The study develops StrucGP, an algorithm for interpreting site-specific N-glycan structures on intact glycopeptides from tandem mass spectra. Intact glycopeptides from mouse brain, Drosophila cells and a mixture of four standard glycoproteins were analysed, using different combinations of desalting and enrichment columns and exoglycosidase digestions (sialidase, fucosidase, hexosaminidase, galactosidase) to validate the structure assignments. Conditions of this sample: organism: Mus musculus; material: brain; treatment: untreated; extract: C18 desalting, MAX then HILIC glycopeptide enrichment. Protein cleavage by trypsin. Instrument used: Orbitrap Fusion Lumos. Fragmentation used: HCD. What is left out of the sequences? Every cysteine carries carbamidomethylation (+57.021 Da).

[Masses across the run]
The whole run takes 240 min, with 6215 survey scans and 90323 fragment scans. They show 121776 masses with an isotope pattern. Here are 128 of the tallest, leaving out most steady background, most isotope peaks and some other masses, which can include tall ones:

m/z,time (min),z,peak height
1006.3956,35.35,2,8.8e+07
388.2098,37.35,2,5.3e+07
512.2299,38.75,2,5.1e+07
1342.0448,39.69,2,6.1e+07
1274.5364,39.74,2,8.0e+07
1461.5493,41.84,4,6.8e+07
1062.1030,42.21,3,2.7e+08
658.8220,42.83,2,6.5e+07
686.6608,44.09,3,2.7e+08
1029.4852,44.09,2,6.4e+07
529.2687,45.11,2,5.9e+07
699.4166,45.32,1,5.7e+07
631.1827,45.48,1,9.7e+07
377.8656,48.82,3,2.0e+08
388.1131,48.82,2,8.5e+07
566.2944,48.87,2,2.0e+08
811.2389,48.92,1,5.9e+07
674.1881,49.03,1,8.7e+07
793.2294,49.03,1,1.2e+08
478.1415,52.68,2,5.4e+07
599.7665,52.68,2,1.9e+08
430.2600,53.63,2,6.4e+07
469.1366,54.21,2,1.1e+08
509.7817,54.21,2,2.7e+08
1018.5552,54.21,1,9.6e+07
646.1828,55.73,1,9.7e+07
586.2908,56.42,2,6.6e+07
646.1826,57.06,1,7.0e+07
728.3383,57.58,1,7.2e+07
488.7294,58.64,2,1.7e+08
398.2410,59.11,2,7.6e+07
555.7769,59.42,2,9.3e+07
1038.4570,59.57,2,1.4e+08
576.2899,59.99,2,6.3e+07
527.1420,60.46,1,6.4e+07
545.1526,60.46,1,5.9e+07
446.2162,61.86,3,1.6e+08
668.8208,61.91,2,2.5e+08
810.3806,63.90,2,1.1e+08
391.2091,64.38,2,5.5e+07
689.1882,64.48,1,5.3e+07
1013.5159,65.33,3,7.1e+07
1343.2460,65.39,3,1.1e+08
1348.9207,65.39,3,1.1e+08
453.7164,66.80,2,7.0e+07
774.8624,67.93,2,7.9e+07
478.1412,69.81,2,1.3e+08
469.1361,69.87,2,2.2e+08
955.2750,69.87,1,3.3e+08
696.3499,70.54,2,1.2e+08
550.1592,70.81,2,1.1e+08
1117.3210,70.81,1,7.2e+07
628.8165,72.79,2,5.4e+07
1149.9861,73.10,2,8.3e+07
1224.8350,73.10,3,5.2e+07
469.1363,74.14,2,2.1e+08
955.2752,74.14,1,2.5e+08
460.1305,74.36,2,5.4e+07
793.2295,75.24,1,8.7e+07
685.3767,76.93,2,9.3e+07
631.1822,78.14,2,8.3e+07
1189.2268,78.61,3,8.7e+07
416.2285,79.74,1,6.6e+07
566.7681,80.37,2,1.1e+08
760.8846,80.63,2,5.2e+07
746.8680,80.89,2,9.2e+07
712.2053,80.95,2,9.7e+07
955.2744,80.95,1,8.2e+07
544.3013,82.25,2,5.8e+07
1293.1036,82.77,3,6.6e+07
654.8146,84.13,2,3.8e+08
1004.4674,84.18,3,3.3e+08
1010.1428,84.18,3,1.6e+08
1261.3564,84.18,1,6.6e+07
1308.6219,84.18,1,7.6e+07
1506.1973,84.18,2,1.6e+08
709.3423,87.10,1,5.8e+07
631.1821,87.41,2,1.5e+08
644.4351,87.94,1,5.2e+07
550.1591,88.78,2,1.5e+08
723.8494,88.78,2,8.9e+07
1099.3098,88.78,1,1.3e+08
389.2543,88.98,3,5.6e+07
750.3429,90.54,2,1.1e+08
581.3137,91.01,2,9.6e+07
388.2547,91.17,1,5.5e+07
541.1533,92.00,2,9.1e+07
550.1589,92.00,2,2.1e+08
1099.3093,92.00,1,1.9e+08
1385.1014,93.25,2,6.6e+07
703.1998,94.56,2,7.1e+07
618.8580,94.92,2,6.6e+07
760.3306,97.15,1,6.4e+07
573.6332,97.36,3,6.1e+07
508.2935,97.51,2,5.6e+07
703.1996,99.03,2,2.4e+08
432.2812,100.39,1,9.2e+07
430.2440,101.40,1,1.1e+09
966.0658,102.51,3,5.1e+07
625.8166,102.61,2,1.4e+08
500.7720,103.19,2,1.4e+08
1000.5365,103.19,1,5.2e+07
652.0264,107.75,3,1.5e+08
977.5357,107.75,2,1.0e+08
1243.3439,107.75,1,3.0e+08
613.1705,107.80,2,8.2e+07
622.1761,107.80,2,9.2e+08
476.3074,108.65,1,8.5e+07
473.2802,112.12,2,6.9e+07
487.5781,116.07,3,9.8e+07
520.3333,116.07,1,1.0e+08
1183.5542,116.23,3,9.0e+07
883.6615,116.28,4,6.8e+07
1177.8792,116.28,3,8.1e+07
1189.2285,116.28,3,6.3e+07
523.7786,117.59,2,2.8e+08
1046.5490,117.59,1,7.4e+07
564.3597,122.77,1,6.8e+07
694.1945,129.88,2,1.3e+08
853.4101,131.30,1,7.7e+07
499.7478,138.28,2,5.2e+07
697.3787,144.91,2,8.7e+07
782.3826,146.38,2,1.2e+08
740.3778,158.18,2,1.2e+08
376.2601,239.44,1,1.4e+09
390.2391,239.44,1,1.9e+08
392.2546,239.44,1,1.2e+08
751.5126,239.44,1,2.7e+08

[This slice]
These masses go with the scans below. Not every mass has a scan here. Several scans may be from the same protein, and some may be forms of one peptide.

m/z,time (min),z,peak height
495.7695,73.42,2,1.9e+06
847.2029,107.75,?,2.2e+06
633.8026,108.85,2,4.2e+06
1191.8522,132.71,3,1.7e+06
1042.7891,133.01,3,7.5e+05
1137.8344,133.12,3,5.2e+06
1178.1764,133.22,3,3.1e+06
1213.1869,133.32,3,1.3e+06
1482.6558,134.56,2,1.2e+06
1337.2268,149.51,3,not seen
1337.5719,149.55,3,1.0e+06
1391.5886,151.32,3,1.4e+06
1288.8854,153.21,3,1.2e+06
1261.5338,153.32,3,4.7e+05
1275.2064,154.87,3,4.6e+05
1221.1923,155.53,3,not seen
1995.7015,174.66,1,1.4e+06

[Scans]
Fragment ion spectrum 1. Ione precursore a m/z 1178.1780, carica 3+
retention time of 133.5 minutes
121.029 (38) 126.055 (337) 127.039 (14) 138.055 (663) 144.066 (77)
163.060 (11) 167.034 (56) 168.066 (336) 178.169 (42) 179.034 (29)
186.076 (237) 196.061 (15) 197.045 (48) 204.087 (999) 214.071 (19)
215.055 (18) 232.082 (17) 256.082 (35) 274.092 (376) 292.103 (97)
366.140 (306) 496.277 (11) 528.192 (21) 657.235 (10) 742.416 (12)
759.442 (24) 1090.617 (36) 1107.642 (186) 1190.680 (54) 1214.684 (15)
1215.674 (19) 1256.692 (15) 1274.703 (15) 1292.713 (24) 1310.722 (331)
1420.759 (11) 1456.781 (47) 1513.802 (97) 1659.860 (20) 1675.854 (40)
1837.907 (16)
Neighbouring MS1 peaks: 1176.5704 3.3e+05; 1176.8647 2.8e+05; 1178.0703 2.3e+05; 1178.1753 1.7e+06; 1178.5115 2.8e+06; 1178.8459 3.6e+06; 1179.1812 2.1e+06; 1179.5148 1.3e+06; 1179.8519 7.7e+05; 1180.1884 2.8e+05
Ions assigned: 138.055 ox HexNAc fragment; 144.066 ox HexNAc fragment; 168.066 ox HexNAc-2H2O; 186.076 ox HexNAc-H2O; 204.087 ox HexNAc; 274.092 ox NeuAc-H2O; 292.103 ox NeuAc; 366.140 ox HexHexNAc; 496.277 y4; 528.192 ox Hex2HexNAc; 657.235 ox HexHexNAcNeuAc; 742.416 b7-NH3; 759.442 b7; 1107.642 Y0; 1310.722 Y1; 1456.781 Y1+Fuc; 1513.802 Y2; 1659.860 Y2+Fuc; 1675.854 Y3; 1837.907 Y4
Ranked matches:
- VLTLAN(HexNAc5Hex6Fuc1NeuAc1)FTTK (90%)

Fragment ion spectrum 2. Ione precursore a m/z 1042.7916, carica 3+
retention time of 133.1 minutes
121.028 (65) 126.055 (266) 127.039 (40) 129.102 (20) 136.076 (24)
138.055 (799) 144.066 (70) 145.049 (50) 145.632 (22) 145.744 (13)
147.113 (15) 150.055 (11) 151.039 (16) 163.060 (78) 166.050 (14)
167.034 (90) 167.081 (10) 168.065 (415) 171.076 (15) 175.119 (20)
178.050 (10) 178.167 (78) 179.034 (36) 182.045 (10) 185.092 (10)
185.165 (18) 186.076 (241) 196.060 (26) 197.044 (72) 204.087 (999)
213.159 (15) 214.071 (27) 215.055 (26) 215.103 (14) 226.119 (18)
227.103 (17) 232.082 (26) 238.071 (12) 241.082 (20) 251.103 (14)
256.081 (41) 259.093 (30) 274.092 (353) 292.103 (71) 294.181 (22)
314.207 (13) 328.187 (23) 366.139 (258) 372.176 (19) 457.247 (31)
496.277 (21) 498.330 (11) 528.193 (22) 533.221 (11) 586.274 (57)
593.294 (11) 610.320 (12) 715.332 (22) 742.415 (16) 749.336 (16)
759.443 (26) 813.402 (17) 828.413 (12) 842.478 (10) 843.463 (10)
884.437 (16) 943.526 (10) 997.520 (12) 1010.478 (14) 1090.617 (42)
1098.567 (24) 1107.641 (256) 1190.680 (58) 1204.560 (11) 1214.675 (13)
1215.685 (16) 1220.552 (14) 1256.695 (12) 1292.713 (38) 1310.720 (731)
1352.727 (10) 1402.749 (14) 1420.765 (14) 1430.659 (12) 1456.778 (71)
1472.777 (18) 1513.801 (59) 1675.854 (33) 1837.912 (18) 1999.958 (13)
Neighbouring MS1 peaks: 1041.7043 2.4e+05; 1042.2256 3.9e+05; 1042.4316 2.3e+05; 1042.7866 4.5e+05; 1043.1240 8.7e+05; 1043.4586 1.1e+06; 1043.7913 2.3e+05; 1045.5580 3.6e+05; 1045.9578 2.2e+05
Ions assigned: 129.102 y1-H2O; 138.055 ox HexNAc fragment; 144.066 ox HexNAc fragment; 147.113 y1; 168.065 ox HexNAc-2H2O; 185.165 a2; 186.076 ox HexNAc-H2O; 204.087 ox HexNAc; 213.159 b2; 274.092 ox NeuAc-H2O; 292.103 ox NeuAc; 314.207 b3; 366.139 ox HexHexNAc; 496.277 y4; 498.330 b5; 528.193 ox Hex2HexNAc; 593.294 y5-NH3; 610.320 y5; 742.415 b7-NH3; 759.443 b7; 842.478 b8-H2O; 843.463 b8-NH3; 943.526 b9-H2O; 1107.641 Y0; 1310.720 Y1; 1456.778 Y1+Fuc; 1513.801 Y2; 1675.854 Y3; 1837.912 Y4; 1999.958 Y5
Ranked matches:
- VLTLAN(HexNAc3Hex6Fuc1NeuAc1)FTTK (90%)

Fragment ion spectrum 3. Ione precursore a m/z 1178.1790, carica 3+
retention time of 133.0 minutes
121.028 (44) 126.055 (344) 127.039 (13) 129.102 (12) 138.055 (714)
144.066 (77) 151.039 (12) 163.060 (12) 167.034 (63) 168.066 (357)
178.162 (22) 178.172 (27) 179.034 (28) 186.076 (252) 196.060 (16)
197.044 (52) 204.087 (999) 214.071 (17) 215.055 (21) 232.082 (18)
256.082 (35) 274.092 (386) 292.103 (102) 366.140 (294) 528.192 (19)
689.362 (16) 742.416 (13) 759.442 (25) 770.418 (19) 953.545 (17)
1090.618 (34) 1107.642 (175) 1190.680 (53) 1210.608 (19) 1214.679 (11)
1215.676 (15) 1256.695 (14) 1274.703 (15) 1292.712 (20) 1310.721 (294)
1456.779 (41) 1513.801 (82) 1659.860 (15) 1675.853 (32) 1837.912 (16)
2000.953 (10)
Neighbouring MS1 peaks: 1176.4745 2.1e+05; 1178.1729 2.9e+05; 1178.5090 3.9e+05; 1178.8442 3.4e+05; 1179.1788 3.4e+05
Ions assigned: no assignments
Ranked matches: unidentified

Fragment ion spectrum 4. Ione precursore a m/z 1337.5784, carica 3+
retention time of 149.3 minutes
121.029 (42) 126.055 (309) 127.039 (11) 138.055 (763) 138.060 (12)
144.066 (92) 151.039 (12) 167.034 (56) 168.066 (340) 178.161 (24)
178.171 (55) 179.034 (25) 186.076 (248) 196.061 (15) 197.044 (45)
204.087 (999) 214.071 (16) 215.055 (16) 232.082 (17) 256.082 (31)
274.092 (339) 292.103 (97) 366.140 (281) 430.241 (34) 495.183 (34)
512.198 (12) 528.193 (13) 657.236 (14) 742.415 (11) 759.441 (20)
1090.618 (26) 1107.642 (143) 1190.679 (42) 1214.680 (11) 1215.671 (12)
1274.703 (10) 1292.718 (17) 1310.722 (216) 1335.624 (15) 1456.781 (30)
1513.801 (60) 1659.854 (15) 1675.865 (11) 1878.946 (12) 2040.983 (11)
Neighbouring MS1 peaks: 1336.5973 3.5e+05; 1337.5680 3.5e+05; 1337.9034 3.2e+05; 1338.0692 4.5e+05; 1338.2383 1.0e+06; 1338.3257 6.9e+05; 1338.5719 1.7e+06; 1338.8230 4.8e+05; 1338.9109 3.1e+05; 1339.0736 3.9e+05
Ions assigned: no assignments
Ranked matches: unidentified

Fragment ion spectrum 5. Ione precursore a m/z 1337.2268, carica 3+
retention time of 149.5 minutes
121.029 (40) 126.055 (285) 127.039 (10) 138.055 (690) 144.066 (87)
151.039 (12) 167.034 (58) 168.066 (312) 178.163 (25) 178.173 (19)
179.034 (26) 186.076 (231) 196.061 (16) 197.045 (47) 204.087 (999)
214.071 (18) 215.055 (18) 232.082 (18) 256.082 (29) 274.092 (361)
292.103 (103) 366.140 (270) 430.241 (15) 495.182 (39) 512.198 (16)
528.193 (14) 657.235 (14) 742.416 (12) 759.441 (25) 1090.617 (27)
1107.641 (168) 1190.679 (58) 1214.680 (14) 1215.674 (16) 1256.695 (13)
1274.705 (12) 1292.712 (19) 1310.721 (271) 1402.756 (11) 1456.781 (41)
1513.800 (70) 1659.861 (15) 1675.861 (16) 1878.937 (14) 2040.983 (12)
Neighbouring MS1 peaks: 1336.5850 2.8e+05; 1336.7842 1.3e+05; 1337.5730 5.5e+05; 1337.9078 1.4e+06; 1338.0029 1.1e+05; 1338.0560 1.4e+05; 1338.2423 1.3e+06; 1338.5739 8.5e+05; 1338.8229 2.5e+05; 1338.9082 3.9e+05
Ions assigned: no assignments
Ranked matches: none found

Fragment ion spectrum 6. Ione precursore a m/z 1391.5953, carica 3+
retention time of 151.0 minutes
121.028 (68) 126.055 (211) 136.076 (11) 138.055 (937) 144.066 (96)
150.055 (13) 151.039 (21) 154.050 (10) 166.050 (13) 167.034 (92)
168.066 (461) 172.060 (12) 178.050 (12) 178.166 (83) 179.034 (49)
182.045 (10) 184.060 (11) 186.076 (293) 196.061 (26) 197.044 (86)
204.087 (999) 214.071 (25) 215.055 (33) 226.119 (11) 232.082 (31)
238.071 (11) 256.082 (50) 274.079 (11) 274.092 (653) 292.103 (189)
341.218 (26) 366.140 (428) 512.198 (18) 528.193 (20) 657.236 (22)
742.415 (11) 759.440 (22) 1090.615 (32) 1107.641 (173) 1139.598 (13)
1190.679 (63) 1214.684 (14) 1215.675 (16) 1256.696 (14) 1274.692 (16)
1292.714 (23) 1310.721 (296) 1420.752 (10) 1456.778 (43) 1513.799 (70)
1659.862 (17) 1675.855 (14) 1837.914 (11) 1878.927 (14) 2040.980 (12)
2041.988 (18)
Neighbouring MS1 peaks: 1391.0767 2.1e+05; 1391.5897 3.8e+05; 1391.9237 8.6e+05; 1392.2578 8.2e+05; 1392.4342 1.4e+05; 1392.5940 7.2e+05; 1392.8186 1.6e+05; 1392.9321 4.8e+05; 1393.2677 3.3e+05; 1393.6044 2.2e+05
Ions assigned: no assignments
Ranked matches: none found

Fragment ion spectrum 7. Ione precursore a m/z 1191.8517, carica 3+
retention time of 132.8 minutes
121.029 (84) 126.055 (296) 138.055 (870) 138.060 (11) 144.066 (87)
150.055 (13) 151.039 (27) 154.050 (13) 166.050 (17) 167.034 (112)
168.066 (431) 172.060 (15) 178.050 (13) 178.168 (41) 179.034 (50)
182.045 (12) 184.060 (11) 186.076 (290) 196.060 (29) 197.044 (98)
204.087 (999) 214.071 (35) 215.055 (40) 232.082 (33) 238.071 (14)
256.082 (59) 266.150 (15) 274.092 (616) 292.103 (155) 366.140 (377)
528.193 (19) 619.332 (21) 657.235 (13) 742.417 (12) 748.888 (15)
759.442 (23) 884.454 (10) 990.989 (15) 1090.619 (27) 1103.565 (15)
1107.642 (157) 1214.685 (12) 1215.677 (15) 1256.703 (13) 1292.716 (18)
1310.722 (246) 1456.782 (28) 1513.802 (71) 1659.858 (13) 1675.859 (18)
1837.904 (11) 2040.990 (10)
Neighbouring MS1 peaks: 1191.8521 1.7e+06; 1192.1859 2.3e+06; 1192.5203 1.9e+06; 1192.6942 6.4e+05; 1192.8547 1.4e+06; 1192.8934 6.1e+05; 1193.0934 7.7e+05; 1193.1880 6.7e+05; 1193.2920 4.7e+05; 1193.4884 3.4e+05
Ions assigned: no assignments
Ranked matches: none found

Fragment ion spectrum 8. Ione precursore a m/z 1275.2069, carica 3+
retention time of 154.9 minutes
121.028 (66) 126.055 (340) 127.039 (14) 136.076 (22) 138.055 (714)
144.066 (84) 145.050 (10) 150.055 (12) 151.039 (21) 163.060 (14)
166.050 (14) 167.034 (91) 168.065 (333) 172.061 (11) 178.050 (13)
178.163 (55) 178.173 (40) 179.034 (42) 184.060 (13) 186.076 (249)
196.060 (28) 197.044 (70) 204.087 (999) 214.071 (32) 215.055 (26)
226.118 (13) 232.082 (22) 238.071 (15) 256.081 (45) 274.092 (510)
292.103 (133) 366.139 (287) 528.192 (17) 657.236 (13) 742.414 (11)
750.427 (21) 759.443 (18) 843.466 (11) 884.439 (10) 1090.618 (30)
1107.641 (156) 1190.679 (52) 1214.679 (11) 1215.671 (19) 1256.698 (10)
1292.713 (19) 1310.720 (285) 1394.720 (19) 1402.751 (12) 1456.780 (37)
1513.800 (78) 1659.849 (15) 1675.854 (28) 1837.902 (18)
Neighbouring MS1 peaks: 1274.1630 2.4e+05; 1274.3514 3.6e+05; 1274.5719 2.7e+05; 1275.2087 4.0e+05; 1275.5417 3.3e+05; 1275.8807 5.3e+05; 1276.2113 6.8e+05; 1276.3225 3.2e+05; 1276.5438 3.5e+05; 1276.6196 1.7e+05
Ions assigned: no assignments
Ranked matches: not identified

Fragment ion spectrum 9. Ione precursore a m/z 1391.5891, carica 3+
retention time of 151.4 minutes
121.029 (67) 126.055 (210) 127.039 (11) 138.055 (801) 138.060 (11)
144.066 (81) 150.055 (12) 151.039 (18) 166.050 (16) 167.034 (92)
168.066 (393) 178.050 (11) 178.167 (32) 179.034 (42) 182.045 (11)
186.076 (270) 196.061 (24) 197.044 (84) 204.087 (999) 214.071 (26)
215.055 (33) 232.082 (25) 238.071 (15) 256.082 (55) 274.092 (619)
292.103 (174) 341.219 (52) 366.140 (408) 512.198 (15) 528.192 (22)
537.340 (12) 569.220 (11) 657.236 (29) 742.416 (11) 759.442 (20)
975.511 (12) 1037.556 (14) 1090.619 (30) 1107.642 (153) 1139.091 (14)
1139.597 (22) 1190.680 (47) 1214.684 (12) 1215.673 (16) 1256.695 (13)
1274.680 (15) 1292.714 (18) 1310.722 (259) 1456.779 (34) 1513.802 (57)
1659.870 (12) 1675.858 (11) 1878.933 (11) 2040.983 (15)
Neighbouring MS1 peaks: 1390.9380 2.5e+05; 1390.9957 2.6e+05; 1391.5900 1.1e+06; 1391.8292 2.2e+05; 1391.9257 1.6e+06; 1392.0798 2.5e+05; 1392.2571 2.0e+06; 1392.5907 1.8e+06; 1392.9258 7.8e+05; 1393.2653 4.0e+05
Ions assigned: no assignments
Ranked matches: unknown

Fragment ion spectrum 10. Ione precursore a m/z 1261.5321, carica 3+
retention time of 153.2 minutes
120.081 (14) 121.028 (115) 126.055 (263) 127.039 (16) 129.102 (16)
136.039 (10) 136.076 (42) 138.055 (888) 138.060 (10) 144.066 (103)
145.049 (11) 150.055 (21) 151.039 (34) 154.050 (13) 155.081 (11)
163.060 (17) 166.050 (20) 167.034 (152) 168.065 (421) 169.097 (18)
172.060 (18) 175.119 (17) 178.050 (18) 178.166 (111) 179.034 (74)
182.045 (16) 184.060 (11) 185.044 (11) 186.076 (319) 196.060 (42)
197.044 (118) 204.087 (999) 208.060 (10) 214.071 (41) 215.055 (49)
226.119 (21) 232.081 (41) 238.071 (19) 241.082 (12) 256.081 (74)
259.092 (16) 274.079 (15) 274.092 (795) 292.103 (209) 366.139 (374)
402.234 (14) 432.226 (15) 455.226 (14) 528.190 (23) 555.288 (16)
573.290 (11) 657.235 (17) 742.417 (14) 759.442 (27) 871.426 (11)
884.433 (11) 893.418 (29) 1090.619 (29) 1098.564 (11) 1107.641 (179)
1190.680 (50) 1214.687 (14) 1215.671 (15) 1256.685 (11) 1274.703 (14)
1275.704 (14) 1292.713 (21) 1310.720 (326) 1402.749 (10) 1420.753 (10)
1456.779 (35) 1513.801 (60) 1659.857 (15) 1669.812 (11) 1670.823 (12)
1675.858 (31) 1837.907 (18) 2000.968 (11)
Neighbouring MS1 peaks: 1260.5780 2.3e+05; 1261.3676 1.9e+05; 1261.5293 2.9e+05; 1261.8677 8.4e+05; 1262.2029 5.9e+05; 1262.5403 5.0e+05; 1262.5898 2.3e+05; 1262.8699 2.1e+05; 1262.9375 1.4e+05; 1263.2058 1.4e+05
Ions assigned: no assignments
Ranked matches: no reliable match

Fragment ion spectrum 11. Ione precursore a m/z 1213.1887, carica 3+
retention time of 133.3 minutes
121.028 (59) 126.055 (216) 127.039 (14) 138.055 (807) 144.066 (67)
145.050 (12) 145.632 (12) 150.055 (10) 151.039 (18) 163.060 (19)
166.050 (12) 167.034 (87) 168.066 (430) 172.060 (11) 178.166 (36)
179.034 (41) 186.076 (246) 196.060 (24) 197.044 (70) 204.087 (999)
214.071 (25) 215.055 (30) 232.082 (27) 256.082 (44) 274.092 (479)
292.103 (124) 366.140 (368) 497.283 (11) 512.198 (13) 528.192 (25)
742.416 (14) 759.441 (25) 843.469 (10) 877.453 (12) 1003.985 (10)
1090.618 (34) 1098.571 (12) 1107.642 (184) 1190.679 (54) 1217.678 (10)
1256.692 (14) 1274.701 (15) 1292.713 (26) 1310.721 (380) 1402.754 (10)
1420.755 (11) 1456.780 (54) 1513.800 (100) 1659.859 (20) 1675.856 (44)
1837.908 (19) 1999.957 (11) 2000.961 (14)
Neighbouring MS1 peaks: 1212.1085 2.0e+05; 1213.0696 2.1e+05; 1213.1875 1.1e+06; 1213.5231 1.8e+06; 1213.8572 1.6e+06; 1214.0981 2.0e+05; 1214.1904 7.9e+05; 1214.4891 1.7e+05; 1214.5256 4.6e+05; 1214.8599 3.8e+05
Ions assigned: no assignments
Ranked matches: unidentified

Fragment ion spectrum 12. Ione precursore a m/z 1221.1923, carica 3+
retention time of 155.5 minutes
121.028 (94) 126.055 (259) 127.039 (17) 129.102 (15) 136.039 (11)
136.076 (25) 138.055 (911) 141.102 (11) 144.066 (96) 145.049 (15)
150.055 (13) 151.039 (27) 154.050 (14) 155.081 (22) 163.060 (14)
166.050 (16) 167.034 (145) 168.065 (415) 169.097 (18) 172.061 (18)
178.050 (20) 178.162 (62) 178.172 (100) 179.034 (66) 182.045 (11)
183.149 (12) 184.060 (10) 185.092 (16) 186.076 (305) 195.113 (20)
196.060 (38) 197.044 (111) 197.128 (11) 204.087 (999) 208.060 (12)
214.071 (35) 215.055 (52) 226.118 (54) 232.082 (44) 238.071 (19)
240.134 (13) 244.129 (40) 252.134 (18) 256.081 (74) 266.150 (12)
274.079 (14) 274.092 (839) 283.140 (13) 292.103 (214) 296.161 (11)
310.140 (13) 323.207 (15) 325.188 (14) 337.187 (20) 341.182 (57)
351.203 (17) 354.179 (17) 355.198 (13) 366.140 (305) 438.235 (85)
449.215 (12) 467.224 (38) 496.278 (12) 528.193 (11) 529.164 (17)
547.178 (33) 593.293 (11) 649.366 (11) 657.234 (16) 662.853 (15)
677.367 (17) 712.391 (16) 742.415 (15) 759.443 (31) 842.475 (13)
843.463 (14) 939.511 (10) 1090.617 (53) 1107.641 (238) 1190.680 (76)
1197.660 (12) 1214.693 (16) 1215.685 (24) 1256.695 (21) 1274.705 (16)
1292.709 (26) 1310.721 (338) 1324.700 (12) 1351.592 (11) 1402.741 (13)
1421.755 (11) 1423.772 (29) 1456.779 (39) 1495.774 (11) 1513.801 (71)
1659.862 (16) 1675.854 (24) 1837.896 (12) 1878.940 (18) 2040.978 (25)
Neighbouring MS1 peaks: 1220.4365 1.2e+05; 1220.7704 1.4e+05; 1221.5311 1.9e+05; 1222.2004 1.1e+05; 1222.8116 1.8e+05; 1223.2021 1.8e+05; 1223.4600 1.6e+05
Ions assigned: 129.102 y1-H2O; 138.055 ox HexNAc fragment; 144.066 ox HexNAc fragment; 168.065 ox HexNAc-2H2O; 186.076 ox HexNAc-H2O; 204.087 ox HexNAc; 274.092 ox NeuAc-H2O; 292.103 ox NeuAc; 341.182 y6(2+); 366.140 ox HexHexNAc; 496.278 y4; 528.193 ox Hex2HexNAc; 593.293 y5-NH3; 657.234 ox HexHexNAcNeuAc; 742.415 b7-NH3; 759.443 b7; 842.475 b8-H2O; 843.463 b8-NH3; 1107.641 Y0; 1310.721 Y1; 1456.779 Y1+Fuc; 1513.801 Y2; 1659.862 Y2+Fuc; 1675.854 Y3; 1837.896 Y4
Ranked matches:
- VLTLAN(HexNAc5Hex5Fuc1NeuAc2)FTTK (90%)

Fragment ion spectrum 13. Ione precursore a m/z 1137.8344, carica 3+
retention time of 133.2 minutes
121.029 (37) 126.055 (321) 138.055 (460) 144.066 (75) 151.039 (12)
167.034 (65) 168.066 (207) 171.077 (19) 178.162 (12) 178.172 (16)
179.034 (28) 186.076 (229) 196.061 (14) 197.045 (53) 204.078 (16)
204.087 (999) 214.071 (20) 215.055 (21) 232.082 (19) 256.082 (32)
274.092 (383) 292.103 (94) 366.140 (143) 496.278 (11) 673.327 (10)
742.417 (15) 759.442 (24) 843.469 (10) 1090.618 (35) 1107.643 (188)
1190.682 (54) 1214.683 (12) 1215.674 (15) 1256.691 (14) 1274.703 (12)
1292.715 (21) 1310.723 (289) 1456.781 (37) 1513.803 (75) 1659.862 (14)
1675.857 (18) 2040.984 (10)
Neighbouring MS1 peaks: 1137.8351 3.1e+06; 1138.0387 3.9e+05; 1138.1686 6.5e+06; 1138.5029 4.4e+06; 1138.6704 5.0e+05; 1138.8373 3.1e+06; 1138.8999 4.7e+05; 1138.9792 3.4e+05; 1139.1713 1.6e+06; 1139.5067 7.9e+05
Ions assigned: 138.055 ox HexNAc fragment; 144.066 ox HexNAc fragment; 168.066 ox HexNAc-2H2O; 186.076 ox HexNAc-H2O; 204.087 ox HexNAc; 274.092 ox NeuAc-H2O; 292.103 ox NeuAc; 366.140 ox HexHexNAc; 496.278 y4; 742.417 b7-NH3; 759.442 b7; 843.469 b8-NH3; 1107.643 Y0; 1310.723 Y1; 1456.781 Y1+Fuc; 1513.803 Y2; 1659.862 Y2+Fuc; 1675.857 Y3
Ranked matches:
- VLTLAN(HexNAc6Hex4Fuc1NeuAc1)FTTK (90%)

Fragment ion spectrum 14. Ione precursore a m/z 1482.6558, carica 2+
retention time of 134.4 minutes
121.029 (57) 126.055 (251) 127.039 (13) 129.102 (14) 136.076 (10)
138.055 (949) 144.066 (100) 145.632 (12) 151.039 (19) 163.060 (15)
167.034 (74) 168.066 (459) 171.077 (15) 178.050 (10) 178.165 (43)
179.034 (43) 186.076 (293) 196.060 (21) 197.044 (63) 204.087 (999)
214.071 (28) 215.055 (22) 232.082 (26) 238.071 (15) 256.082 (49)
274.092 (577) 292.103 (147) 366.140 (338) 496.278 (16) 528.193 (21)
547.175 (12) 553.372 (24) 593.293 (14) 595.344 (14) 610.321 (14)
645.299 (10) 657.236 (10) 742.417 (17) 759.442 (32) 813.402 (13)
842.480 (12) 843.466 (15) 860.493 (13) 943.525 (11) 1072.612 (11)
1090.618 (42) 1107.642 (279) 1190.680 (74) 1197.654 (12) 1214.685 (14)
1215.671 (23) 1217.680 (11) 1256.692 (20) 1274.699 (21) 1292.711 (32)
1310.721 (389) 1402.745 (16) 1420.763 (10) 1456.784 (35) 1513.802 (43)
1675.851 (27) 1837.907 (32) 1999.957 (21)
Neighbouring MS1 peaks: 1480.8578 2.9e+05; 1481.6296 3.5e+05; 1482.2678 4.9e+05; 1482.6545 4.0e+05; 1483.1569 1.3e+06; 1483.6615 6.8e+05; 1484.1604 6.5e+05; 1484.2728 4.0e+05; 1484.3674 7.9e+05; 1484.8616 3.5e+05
Ions assigned: 129.102 y1-H2O; 138.055 ox HexNAc fragment; 144.066 ox HexNAc fragment; 168.066 ox HexNAc-2H2O; 186.076 ox HexNAc-H2O; 204.087 ox HexNAc; 274.092 ox NeuAc-H2O; 292.103 ox NeuAc; 366.140 ox HexHexNAc; 496.278 y4; 528.193 ox Hex2HexNAc; 593.293 y5-NH3; 595.344 b6-NH3; 610.321 y5; 657.236 ox HexHexNAcNeuAc; 742.417 b7-NH3; 759.442 b7; 842.480 b8-H2O; 843.466 b8-NH3; 860.493 b8; 943.525 b9-H2O; 1107.642 Y0; 1310.721 Y1; 1456.784 Y1+Fuc; 1513.802 Y2; 1675.851 Y3; 1837.907 Y4; 1999.957 Y5
Ranked matches:
- VLTLAN(HexNAc3Hex5Fuc1NeuAc1)FTTK (90%)

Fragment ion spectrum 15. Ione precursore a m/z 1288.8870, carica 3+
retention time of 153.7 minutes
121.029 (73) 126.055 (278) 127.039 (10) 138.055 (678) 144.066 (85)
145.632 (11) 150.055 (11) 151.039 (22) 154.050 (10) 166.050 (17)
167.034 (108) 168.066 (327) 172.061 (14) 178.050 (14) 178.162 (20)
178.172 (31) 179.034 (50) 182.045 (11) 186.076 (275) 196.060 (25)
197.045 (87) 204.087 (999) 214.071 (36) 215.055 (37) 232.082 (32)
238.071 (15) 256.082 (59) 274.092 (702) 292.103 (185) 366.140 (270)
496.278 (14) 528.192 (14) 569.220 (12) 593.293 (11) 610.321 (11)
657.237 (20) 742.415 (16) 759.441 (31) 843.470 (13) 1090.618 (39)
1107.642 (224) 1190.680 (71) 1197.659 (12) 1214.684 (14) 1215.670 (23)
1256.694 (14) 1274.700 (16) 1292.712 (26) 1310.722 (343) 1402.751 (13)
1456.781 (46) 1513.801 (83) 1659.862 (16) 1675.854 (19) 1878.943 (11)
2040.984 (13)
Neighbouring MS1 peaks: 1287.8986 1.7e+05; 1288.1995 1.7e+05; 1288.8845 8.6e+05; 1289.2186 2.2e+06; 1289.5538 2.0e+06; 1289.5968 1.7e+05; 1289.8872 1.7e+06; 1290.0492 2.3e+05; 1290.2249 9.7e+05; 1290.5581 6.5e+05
Ions assigned: 138.055 ox HexNAc fragment; 144.066 ox HexNAc fragment; 168.066 ox HexNAc-2H2O; 186.076 ox HexNAc-H2O; 204.087 ox HexNAc; 274.092 ox NeuAc-H2O; 292.103 ox NeuAc; 366.140 ox HexHexNAc; 496.278 y4; 528.192 ox Hex2HexNAc; 593.293 y5-NH3; 610.321 y5; 657.237 ox HexHexNAcNeuAc; 742.415 b7-NH3; 759.441 b7; 843.470 b8-NH3; 1107.642 Y0; 1310.722 Y1; 1456.781 Y1+Fuc; 1513.801 Y2; 1659.862 Y2+Fuc; 1675.854 Y3
Ranked matches:
- VLTLAN(HexNAc6Hex5Fuc1NeuAc2)FTTK (90%)

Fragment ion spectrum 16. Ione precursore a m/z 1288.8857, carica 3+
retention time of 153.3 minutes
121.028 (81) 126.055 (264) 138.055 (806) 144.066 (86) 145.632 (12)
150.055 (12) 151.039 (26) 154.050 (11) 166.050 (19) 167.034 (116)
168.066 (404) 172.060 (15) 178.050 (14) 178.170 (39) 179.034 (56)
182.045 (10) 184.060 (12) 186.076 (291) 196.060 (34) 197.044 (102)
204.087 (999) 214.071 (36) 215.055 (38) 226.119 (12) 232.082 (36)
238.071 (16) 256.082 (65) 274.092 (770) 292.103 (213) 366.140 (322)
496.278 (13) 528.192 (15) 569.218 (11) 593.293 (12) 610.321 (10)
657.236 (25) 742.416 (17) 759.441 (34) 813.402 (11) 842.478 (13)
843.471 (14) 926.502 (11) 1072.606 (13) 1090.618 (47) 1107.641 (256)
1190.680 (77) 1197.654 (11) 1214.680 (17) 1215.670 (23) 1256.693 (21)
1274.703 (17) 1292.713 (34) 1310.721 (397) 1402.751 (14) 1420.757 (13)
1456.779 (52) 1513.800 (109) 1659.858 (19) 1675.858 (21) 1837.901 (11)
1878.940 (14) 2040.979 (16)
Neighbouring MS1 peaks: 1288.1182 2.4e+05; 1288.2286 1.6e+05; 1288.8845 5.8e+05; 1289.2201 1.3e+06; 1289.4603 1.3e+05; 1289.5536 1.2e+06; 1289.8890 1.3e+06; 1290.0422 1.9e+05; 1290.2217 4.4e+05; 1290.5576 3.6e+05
Ions assigned: 138.055 ox HexNAc fragment; 144.066 ox HexNAc fragment; 168.066 ox HexNAc-2H2O; 186.076 ox HexNAc-H2O; 204.087 ox HexNAc; 274.092 ox NeuAc-H2O; 292.103 ox NeuAc; 366.140 ox HexHexNAc; 496.278 y4; 528.192 ox Hex2HexNAc; 593.293 y5-NH3; 610.321 y5; 657.236 ox HexHexNAcNeuAc; 742.416 b7-NH3; 759.441 b7; 842.478 b8-H2O; 843.471 b8-NH3; 1107.641 Y0; 1310.721 Y1; 1456.779 Y1+Fuc; 1513.800 Y2; 1659.858 Y2+Fuc; 1675.858 Y3; 1837.901 Y4
Ranked matches:
- VLTLAN(HexNAc6Hex5Fuc1NeuAc2)FTTK (90%)

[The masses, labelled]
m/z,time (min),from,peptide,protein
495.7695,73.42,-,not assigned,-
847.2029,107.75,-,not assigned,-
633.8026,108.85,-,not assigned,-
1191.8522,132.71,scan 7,not assigned,-
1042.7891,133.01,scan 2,VLTLAN(HexNAc3Hex6Fuc1NeuAc1)FTTK,Thy1
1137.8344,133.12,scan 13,VLTLAN(HexNAc6Hex4Fuc1NeuAc1)FTTK,Thy1
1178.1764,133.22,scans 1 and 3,VLTLAN(HexNAc5Hex6Fuc1NeuAc1)FTTK,Thy1
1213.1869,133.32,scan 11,not assigned,-
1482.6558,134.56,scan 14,VLTLAN(HexNAc3Hex5Fuc1NeuAc1)FTTK,Thy1
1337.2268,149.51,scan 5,not assigned,-
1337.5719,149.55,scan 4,not assigned,-
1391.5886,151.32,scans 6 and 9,not assigned,-
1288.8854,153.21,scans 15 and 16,VLTLAN(HexNAc6Hex5Fuc1NeuAc2)FTTK,Thy1
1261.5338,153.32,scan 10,not assigned,-
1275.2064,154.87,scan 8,not assigned,-
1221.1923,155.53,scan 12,VLTLAN(HexNAc5Hex5Fuc1NeuAc2)FTTK,Thy1
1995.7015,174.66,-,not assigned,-